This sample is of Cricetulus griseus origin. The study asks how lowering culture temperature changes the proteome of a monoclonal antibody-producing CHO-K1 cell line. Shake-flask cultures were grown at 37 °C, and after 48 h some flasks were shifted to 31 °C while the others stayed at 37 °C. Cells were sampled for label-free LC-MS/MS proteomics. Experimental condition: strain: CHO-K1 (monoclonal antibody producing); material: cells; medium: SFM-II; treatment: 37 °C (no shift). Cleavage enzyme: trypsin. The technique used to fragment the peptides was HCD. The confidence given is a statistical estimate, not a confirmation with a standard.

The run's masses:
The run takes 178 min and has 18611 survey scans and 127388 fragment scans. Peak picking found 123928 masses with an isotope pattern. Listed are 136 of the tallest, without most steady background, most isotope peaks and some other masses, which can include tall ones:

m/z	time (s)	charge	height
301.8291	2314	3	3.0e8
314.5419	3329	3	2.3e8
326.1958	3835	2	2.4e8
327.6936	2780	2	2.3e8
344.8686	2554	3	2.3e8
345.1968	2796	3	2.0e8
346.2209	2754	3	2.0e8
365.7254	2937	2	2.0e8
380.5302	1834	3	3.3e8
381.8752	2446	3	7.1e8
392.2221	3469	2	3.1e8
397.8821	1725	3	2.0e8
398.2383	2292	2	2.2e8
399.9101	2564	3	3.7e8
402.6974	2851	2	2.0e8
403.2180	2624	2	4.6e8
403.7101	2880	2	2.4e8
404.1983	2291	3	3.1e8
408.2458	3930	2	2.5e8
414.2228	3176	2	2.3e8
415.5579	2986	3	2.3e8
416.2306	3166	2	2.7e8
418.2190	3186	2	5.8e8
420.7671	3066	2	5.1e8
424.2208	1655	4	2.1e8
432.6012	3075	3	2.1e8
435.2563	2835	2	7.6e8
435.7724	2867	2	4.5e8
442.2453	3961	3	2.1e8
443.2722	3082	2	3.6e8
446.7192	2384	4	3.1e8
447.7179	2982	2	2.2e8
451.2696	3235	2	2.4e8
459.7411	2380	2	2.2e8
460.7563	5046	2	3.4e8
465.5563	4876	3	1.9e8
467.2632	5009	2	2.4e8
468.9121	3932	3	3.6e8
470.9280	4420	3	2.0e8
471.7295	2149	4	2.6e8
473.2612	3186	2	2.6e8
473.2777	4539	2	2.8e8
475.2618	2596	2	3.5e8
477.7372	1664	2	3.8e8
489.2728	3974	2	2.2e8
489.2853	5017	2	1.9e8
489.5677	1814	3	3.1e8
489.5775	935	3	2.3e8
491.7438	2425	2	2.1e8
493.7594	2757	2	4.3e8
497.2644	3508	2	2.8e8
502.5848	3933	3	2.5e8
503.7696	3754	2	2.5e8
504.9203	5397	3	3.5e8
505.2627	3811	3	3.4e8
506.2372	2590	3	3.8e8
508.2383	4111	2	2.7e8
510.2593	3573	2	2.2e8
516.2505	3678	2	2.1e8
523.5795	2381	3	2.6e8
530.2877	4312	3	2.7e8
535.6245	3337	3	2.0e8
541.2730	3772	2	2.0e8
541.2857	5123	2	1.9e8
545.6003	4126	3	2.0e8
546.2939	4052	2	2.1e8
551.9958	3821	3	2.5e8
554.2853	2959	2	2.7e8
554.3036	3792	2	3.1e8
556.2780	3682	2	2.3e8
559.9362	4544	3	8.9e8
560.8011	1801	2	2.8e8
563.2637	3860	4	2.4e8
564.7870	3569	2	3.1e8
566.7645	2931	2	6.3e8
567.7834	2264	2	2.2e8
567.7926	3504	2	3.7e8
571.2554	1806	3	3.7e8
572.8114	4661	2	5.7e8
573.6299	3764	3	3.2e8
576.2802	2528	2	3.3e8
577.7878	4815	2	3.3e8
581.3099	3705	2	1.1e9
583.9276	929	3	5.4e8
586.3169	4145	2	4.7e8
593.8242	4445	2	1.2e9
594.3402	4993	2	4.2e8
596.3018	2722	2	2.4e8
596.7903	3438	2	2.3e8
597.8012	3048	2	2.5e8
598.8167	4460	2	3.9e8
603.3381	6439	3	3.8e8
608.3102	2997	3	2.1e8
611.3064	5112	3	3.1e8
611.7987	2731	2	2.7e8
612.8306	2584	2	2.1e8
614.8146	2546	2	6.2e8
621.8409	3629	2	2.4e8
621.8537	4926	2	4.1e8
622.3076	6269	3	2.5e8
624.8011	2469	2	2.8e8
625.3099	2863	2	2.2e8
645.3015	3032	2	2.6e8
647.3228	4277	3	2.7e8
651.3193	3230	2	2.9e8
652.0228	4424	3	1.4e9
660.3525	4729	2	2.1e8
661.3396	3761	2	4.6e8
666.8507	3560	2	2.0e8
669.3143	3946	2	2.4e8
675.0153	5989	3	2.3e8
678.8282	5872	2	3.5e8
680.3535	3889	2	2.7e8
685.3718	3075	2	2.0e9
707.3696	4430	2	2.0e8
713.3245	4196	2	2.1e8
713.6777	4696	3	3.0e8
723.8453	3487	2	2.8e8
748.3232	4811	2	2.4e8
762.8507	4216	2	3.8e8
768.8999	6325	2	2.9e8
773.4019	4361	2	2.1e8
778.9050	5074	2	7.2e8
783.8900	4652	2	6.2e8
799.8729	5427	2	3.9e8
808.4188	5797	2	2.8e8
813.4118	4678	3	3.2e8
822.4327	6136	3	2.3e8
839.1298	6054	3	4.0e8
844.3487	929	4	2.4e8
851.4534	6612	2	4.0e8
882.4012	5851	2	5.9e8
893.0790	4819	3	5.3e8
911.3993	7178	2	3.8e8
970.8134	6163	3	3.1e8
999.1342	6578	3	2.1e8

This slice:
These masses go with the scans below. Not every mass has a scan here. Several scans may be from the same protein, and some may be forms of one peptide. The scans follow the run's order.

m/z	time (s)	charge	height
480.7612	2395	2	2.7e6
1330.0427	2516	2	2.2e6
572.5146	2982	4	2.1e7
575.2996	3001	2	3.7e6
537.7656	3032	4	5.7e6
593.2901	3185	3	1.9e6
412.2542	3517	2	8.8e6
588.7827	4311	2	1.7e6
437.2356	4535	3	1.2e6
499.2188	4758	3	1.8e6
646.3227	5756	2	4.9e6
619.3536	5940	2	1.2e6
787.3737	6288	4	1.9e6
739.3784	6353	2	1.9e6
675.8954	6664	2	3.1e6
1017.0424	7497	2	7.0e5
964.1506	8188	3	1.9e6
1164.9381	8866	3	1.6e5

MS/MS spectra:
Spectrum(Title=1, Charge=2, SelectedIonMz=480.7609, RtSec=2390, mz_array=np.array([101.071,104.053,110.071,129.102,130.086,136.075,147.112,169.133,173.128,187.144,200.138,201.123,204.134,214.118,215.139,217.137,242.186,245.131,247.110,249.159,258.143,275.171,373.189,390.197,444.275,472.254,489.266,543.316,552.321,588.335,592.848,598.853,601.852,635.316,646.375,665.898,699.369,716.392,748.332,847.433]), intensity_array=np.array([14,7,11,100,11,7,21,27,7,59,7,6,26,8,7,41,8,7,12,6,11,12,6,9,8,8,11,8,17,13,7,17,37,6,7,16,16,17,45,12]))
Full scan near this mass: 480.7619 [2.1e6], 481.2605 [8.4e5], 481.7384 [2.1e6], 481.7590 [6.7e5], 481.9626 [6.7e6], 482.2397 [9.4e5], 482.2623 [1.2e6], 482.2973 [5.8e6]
Sequence: IMQVVDQK
Confidence: 99%
Marked peaks: 101.071 immonium Q, 104.053 immonium M, 129.102 y1-H2O, 130.086 y1-NH3, 147.112 y1, 217.137 a2, 245.131 b2, 258.143 y2-NH3, 275.171 y2, 373.189 b3, 390.197 y3, 472.254 b4, 489.266 y4, 588.335 y5, 699.369 y6-NH3, 716.392 y6, 847.433 y7

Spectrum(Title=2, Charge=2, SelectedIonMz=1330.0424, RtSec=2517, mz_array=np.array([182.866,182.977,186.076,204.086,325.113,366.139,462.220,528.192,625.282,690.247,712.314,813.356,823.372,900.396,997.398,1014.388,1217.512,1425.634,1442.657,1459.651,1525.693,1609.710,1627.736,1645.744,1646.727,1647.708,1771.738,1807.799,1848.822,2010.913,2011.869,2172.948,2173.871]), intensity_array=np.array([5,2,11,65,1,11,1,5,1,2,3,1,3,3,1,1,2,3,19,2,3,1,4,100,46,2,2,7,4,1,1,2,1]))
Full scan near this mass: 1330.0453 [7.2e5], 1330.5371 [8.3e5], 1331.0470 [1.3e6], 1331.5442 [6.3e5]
Sequence: SVLEN[+1216.4229]STSYDEAK
Confidence: 90%
Marked peaks: 186.076 HexNAc-H2O oxonium, 204.086 HexNAc oxonium, 366.139 HexHexNAc oxonium, 462.220 y4, 528.192 Hex2HexNAc oxonium, 625.282 y5, 712.314 y6, 813.356 y7, 823.372 Y1 2+, 900.396 y8, 1442.657 Y0, 1645.744 Y1, 1848.822 Y2

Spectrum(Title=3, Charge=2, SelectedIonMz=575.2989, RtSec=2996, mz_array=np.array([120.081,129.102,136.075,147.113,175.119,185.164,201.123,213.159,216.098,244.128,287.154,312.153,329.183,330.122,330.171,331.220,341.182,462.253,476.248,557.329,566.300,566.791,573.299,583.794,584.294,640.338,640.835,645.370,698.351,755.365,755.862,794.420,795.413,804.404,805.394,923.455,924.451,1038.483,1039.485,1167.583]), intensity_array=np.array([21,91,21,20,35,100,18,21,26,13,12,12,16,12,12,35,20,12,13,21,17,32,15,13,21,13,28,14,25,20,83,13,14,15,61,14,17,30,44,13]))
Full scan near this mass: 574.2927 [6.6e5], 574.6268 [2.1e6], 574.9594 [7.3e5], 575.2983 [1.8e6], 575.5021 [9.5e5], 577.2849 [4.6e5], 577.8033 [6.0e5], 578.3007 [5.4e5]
Sequence: TVPPDFFQAK
Confidence: 75%
Other contenders: NTLFLDDRR (15%)
Marked peaks (top candidate): 120.081 immonium F, 129.102 y1-H2O, 147.113 y1, 201.123 b2, 329.183 y3-NH3, 476.248 y4-NH3, 566.300 precursor-H2O 2+, 566.791 precursor-NH3 2+, 640.338 y5, 755.365 y6, 804.404 b7

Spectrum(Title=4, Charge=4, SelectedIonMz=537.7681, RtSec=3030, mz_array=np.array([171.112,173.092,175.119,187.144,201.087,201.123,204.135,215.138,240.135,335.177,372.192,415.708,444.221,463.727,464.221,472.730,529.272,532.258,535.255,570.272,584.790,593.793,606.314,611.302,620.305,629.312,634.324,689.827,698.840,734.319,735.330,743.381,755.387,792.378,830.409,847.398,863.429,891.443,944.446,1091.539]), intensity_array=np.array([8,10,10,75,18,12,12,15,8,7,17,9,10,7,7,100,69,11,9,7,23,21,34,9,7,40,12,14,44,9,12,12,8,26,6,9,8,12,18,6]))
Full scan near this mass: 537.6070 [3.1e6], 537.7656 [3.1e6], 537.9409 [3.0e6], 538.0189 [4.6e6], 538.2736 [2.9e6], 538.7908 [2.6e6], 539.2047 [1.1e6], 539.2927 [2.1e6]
Sequence: IKEEYEVAELGGSHGSTSVR
Confidence: 99%
Marked peaks: 171.112 int. VA, 173.092 int. AE-CO, 175.119 y1, 201.087 int. AE, 372.192 y7 2+, 415.708 y8 2+, 444.221 y9 2+, 463.727 y10-H2O 2+, 464.221 y10-NH3 2+, 472.730 y10 2+, 529.272 y11 2+, 584.790 y12-H2O 2+, 593.793 y12 2+, 606.314 y6, 620.305 y13-H2O 2+, 629.312 y13 2+, 743.381 y7, 792.378 b6, 830.409 y8, 891.443 b7, 944.446 y10
Probably mixed in: TIEKFEKEAAEMGK (3+, m/z 537.61): 204.135 y2, 215.138 b2, 335.177 y3, 535.255 y5, 735.330 y7, 863.429 y8

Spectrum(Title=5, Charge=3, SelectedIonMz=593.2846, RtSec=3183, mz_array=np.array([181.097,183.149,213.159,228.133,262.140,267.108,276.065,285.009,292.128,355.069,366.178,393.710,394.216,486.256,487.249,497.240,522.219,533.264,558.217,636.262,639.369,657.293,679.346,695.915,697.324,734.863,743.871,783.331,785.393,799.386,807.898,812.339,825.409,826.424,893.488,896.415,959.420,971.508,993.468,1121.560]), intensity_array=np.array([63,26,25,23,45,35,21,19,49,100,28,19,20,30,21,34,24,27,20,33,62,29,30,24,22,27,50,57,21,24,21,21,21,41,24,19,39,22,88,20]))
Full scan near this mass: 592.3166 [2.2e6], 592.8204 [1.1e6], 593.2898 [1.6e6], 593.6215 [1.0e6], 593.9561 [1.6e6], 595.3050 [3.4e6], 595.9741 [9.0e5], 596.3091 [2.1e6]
Sequence: YQEHVKPLFNMEDK
Confidence: 90%
Marked peaks: 262.140 y2, 267.108 int. EH, 292.128 b2, 366.178 int. EHV, 497.240 y8 2+, 522.219 y4, 636.262 y5, 657.293 b5, 679.346 y11 2+, 734.863 y12-H2O 2+, 743.871 y12 2+, 783.331 y6, 785.393 b6, 799.386 y13-NH3 2+, 807.898 y13 2+, 896.415 y7, 993.468 y8, 1121.560 y9

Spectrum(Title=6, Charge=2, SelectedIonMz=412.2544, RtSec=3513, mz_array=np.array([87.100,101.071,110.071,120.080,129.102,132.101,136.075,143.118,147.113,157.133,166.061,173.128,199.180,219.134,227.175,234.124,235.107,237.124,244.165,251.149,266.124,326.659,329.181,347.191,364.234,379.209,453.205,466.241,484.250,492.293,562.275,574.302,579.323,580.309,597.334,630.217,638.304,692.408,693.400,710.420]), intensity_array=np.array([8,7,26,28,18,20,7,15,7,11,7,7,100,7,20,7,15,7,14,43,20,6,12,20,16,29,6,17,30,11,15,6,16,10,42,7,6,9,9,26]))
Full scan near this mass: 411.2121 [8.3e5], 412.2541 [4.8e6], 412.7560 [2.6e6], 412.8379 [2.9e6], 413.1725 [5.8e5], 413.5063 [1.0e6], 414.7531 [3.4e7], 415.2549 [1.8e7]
Sequence: LLIHQSL
Confidence: 99%
Marked peaks: 101.071 immonium Q, 110.071 immonium H, 132.101 y1, 199.180 a2, 219.134 y2, 227.175 b2, 251.149 int. IH, 266.124 int. HQ, 329.181 y3-H2O, 347.191 y3, 364.234 int. LIH, 379.209 int. IHQ, 466.241 y4-H2O, 484.250 y4, 492.293 int. LIHQ, 579.323 y5-H2O, 580.309 y5-NH3, 597.334 y5, 692.408 b6, 710.420 y6

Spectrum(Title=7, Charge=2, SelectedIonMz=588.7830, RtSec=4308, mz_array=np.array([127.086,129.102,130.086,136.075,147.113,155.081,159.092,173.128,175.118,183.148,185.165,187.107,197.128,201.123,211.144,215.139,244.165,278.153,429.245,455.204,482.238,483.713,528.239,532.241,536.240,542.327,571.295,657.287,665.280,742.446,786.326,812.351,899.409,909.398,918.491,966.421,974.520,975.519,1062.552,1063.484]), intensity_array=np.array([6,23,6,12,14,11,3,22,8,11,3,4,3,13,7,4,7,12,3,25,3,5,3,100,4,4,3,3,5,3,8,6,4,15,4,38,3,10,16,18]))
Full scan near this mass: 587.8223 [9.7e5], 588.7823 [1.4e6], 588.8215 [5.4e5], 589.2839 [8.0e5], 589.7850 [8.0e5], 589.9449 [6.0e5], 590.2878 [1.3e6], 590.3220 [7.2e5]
Sequence: IPGPFEEEMK
Confidence: 99%
Marked peaks: 127.086 int. PG-CO, 129.102 y1-H2O, 130.086 y1-NH3, 147.113 y1, 155.081 int. PG, 183.148 a2, 211.144 b2, 278.153 y2, 455.204 y7 2+, 483.713 y8 2+, 532.241 y9 2+, 536.240 y4, 657.287 int. PGPFEE, 665.280 y5, 812.351 y6, 899.409 b8, 909.398 y7, 966.421 y8, 1063.484 y9

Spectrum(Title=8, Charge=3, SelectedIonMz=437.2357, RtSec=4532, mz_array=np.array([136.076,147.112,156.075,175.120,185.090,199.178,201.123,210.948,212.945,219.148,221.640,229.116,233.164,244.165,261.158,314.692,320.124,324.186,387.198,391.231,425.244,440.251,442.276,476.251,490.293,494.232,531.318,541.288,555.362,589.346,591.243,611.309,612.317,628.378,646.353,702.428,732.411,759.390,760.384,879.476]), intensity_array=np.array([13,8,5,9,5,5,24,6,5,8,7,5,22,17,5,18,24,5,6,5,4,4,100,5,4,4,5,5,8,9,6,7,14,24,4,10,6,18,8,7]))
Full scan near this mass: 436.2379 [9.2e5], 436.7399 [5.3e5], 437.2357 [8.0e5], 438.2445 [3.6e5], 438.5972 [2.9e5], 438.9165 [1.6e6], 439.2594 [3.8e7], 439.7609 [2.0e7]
Sequence: DLTTFLESQKK
Confidence: 90%
Marked peaks: 147.112 y1, 201.123 a2, 229.116 b2, 440.251 y7 2+, 490.293 y4, 541.288 y9 2+, 732.411 y6, 879.476 y7

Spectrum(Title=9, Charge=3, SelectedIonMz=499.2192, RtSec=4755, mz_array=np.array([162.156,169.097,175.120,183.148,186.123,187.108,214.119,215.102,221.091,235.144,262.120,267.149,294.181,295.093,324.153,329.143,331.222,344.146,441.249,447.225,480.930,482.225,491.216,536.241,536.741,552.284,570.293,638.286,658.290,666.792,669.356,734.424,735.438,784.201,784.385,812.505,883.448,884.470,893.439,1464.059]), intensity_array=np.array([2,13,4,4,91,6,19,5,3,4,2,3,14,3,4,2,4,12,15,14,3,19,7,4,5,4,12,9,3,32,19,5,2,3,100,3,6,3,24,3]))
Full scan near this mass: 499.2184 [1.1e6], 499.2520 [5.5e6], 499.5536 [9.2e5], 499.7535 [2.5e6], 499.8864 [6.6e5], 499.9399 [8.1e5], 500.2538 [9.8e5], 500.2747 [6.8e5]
Sequence: YGGFTMMFDDRR
Confidence: 85%
Other contenders: other (15%)
Marked peaks: 175.120 y1, 221.091 b2, 331.222 y2, 536.241 y8 2+, 536.741 y8 2+ isotope, 638.286 y10 2+, 658.290 y11-NH3 2+, 666.792 y11 2+

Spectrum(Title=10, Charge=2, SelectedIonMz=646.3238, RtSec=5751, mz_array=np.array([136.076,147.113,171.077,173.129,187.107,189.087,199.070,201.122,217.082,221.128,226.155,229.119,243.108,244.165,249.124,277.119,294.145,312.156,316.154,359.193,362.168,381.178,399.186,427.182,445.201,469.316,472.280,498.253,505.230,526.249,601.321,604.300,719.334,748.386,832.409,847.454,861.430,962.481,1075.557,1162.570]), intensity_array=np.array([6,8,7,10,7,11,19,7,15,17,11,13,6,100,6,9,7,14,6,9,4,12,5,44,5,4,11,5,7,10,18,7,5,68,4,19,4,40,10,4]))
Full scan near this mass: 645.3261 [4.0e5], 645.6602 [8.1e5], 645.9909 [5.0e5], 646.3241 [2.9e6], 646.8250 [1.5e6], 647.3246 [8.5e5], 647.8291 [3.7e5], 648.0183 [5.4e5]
Sequence: ESLDVFELDPK
Confidence: 99%
Marked peaks: 147.113 y1, 173.129 int. SL-CO, 189.087 a2, 199.070 b2-H2O, 201.122 int. SL, 217.082 b2, 226.155 y2-H2O, 229.119 int. LD, 244.165 y2, 249.124 int. FE-CO, 277.119 int. FE, 312.156 b3-H2O, 359.193 y3, 362.168 int. DVF, 427.182 b4-H2O, 472.280 y4, 505.230 int. FELD, 526.249 b5-H2O, 601.321 y5, 748.386 y6, 847.454 y7, 962.481 y8, 1075.557 y9

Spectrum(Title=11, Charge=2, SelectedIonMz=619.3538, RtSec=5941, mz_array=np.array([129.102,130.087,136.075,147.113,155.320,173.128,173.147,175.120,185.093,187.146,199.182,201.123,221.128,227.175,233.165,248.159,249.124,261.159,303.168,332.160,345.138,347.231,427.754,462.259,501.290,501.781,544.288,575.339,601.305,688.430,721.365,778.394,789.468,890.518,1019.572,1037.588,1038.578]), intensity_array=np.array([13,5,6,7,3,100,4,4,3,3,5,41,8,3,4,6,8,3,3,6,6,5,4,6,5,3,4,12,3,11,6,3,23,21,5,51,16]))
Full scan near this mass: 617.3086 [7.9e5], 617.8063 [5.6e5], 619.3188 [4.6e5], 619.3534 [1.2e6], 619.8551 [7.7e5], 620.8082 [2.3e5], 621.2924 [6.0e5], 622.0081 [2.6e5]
Sequence: TVFTTLIDVTK
Confidence: 99%
Marked peaks: 129.102 y1-H2O, 130.087 y1-NH3, 147.113 y1, 173.128 a2, 199.182 int. LI-CO, 201.123 b2, 221.128 int. FT-CO, 227.175 int. LI, 248.159 y2, 249.124 int. FT, 347.231 y3, 462.259 y4, 575.339 y5, 688.430 y6, 789.468 y7, 890.518 y8, 1019.572 y9-H2O, 1037.588 y9

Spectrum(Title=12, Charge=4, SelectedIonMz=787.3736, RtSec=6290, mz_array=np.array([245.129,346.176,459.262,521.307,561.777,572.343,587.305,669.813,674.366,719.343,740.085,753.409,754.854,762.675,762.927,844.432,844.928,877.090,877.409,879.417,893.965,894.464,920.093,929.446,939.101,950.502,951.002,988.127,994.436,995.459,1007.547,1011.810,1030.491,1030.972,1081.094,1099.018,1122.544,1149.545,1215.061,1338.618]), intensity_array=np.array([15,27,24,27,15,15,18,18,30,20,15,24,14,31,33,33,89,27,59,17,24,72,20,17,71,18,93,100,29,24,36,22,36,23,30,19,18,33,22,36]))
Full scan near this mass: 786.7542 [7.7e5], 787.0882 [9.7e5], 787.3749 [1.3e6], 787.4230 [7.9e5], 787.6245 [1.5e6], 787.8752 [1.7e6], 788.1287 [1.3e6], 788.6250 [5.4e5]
Sequence: LAFGESLMTHAMTFTAVSEKDDQDGAFVK
Confidence: 99%
Marked peaks: 521.307 y5, 561.777 y10 2+, 669.813 y12 2+, 719.343 y13 2+, 754.854 y14 2+, 877.090 y24 3+, 879.417 y8, 920.093 y25 3+, 929.446 y17 2+, 939.101 y26 3+, 988.127 y27 3+, 994.436 y9, 1011.810 y28 3+, 1030.491 y19 2+, 1099.018 y20 2+, 1122.544 y10, 1149.545 y21 2+, 1215.061 y22 2+, 1338.618 y12

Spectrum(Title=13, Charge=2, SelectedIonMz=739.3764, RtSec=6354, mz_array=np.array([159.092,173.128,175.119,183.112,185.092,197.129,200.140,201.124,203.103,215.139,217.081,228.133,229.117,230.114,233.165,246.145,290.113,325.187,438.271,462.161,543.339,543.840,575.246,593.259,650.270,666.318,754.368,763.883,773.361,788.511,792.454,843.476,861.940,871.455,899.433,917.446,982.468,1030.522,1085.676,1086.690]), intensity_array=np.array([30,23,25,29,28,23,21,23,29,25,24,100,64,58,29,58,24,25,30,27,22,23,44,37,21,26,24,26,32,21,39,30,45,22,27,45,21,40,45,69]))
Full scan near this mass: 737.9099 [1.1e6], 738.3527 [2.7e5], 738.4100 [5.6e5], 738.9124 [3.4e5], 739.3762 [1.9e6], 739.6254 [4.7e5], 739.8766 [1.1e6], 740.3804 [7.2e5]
Sequence: GSYGDLGGPIITTQV
Confidence: 90%
Marked peaks: 228.133 y2-H2O, 229.117 y2-NH3, 246.145 y2, 290.113 b3-H2O, 325.187 int. LGGP, 462.161 b5-H2O, 575.246 b6-H2O, 593.259 b6, 650.270 b7, 899.433 b10-H2O, 917.446 b10, 1030.522 b11

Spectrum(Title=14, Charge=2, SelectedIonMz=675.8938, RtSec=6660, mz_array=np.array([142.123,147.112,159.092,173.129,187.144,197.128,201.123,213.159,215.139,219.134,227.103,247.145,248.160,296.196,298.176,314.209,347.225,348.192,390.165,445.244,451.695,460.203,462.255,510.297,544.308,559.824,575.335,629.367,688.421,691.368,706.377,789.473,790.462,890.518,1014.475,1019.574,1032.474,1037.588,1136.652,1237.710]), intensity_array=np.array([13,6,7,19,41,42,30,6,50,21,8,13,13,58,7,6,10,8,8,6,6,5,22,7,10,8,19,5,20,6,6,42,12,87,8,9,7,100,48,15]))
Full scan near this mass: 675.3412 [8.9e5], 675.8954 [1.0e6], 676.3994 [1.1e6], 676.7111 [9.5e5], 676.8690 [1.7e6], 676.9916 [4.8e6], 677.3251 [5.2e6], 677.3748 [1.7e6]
Relative to scan 11, the neutral mass is about 113.08 Da heavier. Recurring here: that scan's y2, y3, y4, y5, y6, y7, y8 and y9. Shifted by that mass: that scan's b2 to 314.209 (b3 here).
Sequence: LTVFTTLIDVTK
Confidence: 99%
Marked peaks: 147.112 y1, 173.129 int. TV-CO, 187.144 a2, 197.128 b2-H2O, 201.123 int. TV, 215.139 b2, 247.145 int. VF, 248.160 y2, 296.196 b3-H2O, 314.209 b3, 347.225 y3, 348.192 int. TVF, 462.255 y4, 510.297 y9-H2O 2+, 544.308 b5-H2O, 559.824 y10-H2O 2+, 575.335 y5, 688.421 y6, 789.473 y7, 890.518 y8, 1019.574 y9-H2O, 1037.588 y9, 1136.652 y10, 1237.710 y11

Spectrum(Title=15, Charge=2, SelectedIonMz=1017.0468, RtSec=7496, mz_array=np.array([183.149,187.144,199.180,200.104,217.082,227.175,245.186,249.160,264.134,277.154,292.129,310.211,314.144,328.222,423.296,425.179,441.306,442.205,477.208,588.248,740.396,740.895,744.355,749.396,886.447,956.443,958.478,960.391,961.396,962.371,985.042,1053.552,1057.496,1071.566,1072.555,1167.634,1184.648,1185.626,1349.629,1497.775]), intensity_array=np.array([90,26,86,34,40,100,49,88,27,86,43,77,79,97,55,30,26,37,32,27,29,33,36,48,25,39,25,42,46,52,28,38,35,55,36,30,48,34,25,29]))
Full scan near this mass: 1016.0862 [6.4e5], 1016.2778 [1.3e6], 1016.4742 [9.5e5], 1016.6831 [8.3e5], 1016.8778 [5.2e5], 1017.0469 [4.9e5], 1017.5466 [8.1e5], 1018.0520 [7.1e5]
Sequence: IITITGTQDQIQNAQYLL
Confidence: 90%
Marked peaks: 199.180 a2, 227.175 b2, 245.186 y2, 310.211 b3-H2O, 314.144 int. QNA, 328.222 b3, 423.296 b4-H2O, 441.306 b4, 442.205 int. QNAQ, 477.208 int. NAQY, 1053.552 b10-H2O, 1071.566 b10, 1184.648 b11, 1497.775 b14

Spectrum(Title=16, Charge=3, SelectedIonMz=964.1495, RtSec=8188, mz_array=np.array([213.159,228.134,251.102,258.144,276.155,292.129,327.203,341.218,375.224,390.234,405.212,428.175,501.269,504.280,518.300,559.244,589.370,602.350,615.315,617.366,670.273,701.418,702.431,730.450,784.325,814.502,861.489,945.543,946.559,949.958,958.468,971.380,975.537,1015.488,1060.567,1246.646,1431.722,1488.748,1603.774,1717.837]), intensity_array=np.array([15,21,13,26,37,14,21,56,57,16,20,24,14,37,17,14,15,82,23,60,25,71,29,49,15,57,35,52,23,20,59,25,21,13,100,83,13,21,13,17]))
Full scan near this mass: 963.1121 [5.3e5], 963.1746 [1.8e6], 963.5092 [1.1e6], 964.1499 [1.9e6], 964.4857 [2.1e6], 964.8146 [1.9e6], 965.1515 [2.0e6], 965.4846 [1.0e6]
Sequence: LVQYLLMNPTNDGGQWDMLVNIVEK
Confidence: 99%
Marked peaks: 213.159 b2, 228.134 int. VQ, 258.144 y2-H2O, 276.155 y2, 292.129 int. QY, 327.203 int. LVN, 341.218 b3, 375.224 y3, 405.212 int. QYL, 428.175 int. PTND, 504.280 b4, 518.300 int. QYLL, 589.370 a5, 602.350 y5, 615.315 y10-NH3 2+, 617.366 b5, 701.418 y6, 730.450 b6, 814.502 y7, 861.489 b7, 945.543 y8, 949.958 y17-NH3 2+, 958.468 y17 2+, 975.537 b8, 1015.488 y18 2+, 1060.567 y9, 1246.646 y10, 1431.722 y12, 1488.748 y13, 1603.774 y14

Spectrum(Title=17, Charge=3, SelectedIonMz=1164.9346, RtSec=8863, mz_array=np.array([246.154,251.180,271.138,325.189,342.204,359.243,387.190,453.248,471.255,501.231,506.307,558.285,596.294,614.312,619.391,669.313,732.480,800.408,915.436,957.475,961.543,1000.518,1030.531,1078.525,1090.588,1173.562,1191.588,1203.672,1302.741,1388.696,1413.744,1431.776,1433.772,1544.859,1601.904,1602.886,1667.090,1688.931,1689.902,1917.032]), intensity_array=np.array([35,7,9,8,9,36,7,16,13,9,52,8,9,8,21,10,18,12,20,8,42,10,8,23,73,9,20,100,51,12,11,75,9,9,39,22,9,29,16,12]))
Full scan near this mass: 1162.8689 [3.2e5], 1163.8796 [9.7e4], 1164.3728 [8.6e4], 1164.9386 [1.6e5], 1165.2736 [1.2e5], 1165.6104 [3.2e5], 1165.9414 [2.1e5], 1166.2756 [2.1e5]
Sequence: AAQSLSELDYLSQGIDLSGIEVIENDLLFIAR
Confidence: 99%
Marked peaks: 246.154 y2, 271.138 b3, 342.204 int. IDL, 359.243 y3, 453.248 b5-H2O, 471.255 b5, 506.307 y4, 558.285 b6, 619.391 y5, 669.313 b7-H2O, 732.480 y6, 800.408 b8, 915.436 b9, 961.543 y8, 1090.588 y9, 1173.562 b11-H2O, 1191.588 b11, 1203.672 y10, 1302.741 y11, 1431.776 y12, 1544.859 y13, 1601.904 y14, 1688.931 y15, 1917.032 y17

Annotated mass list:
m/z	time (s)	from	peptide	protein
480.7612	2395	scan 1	IMQVVDQK	Asah1
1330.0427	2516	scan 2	SVLEN[+1216.4229]STSYDEAK	Asah1
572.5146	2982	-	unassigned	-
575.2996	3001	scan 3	TVPPDFFQAK (uncertain)	-
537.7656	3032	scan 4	IKEEYEVAELGGSHGSTSVR	Interferon induced transmembrane protein 3 (A0A8C2MTS6)
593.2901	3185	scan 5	YQEHVKPLFNMEDK	Bleomycin hydrolase (A0A8C2LWQ4)
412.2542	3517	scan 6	LLIHQSL	Hnrnpk
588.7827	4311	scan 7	IPGPFEEEMK	Asah1
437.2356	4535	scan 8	DLTTFLESQKK	a variant or close relative of Taok1
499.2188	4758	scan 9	YGGFTMMFDDRR	Hnrnpk
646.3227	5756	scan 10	ESLDVFELDPK	Asah1
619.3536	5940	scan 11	TVFTTLIDVTK	Asah1
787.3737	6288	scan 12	LAFGESLMTHAMTFTAVSEKDDQDGAFVK	Bleomycin hydrolase (A0A8C2LWQ4)
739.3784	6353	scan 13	GSYGDLGGPIITTQV	Hnrnpk
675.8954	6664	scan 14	LTVFTTLIDVTK	Asah1
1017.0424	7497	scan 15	IITITGTQDQIQNAQYLL	Hnrnpk
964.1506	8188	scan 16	LVQYLLMNPTNDGGQWDMLVNIVEK	Bleomycin hydrolase (A0A8C2LWQ4)
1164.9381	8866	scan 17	AAQSLSELDYLSQGIDLSGIEVIENDLLFIAR	Cog5

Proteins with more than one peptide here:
- Scans 1, 2, 7, 10, 11 and 14: 6 peptides of Acid ceramidase (Asah1, A0A9J7EZ11). These scans cover residues 148-155, 163-172, 310-322, 355-365 and 422-433 of its 450 residues.
- Scans 5, 12 and 16: 3 peptides of Bleomycin hydrolase (A0A8C2LWQ4). These scans cover residues 132-156, 254-267 and 363-391 of its 458 residues.
- Scans 6, 9, 13 and 15: 4 peptides of Heterogeneous nuclear ribonucleoprotein K (Hnrnpk, A0A8C2MJP9). These scans cover residues 149-155, 236-247, 399-413 and 455-472 of its 484 residues.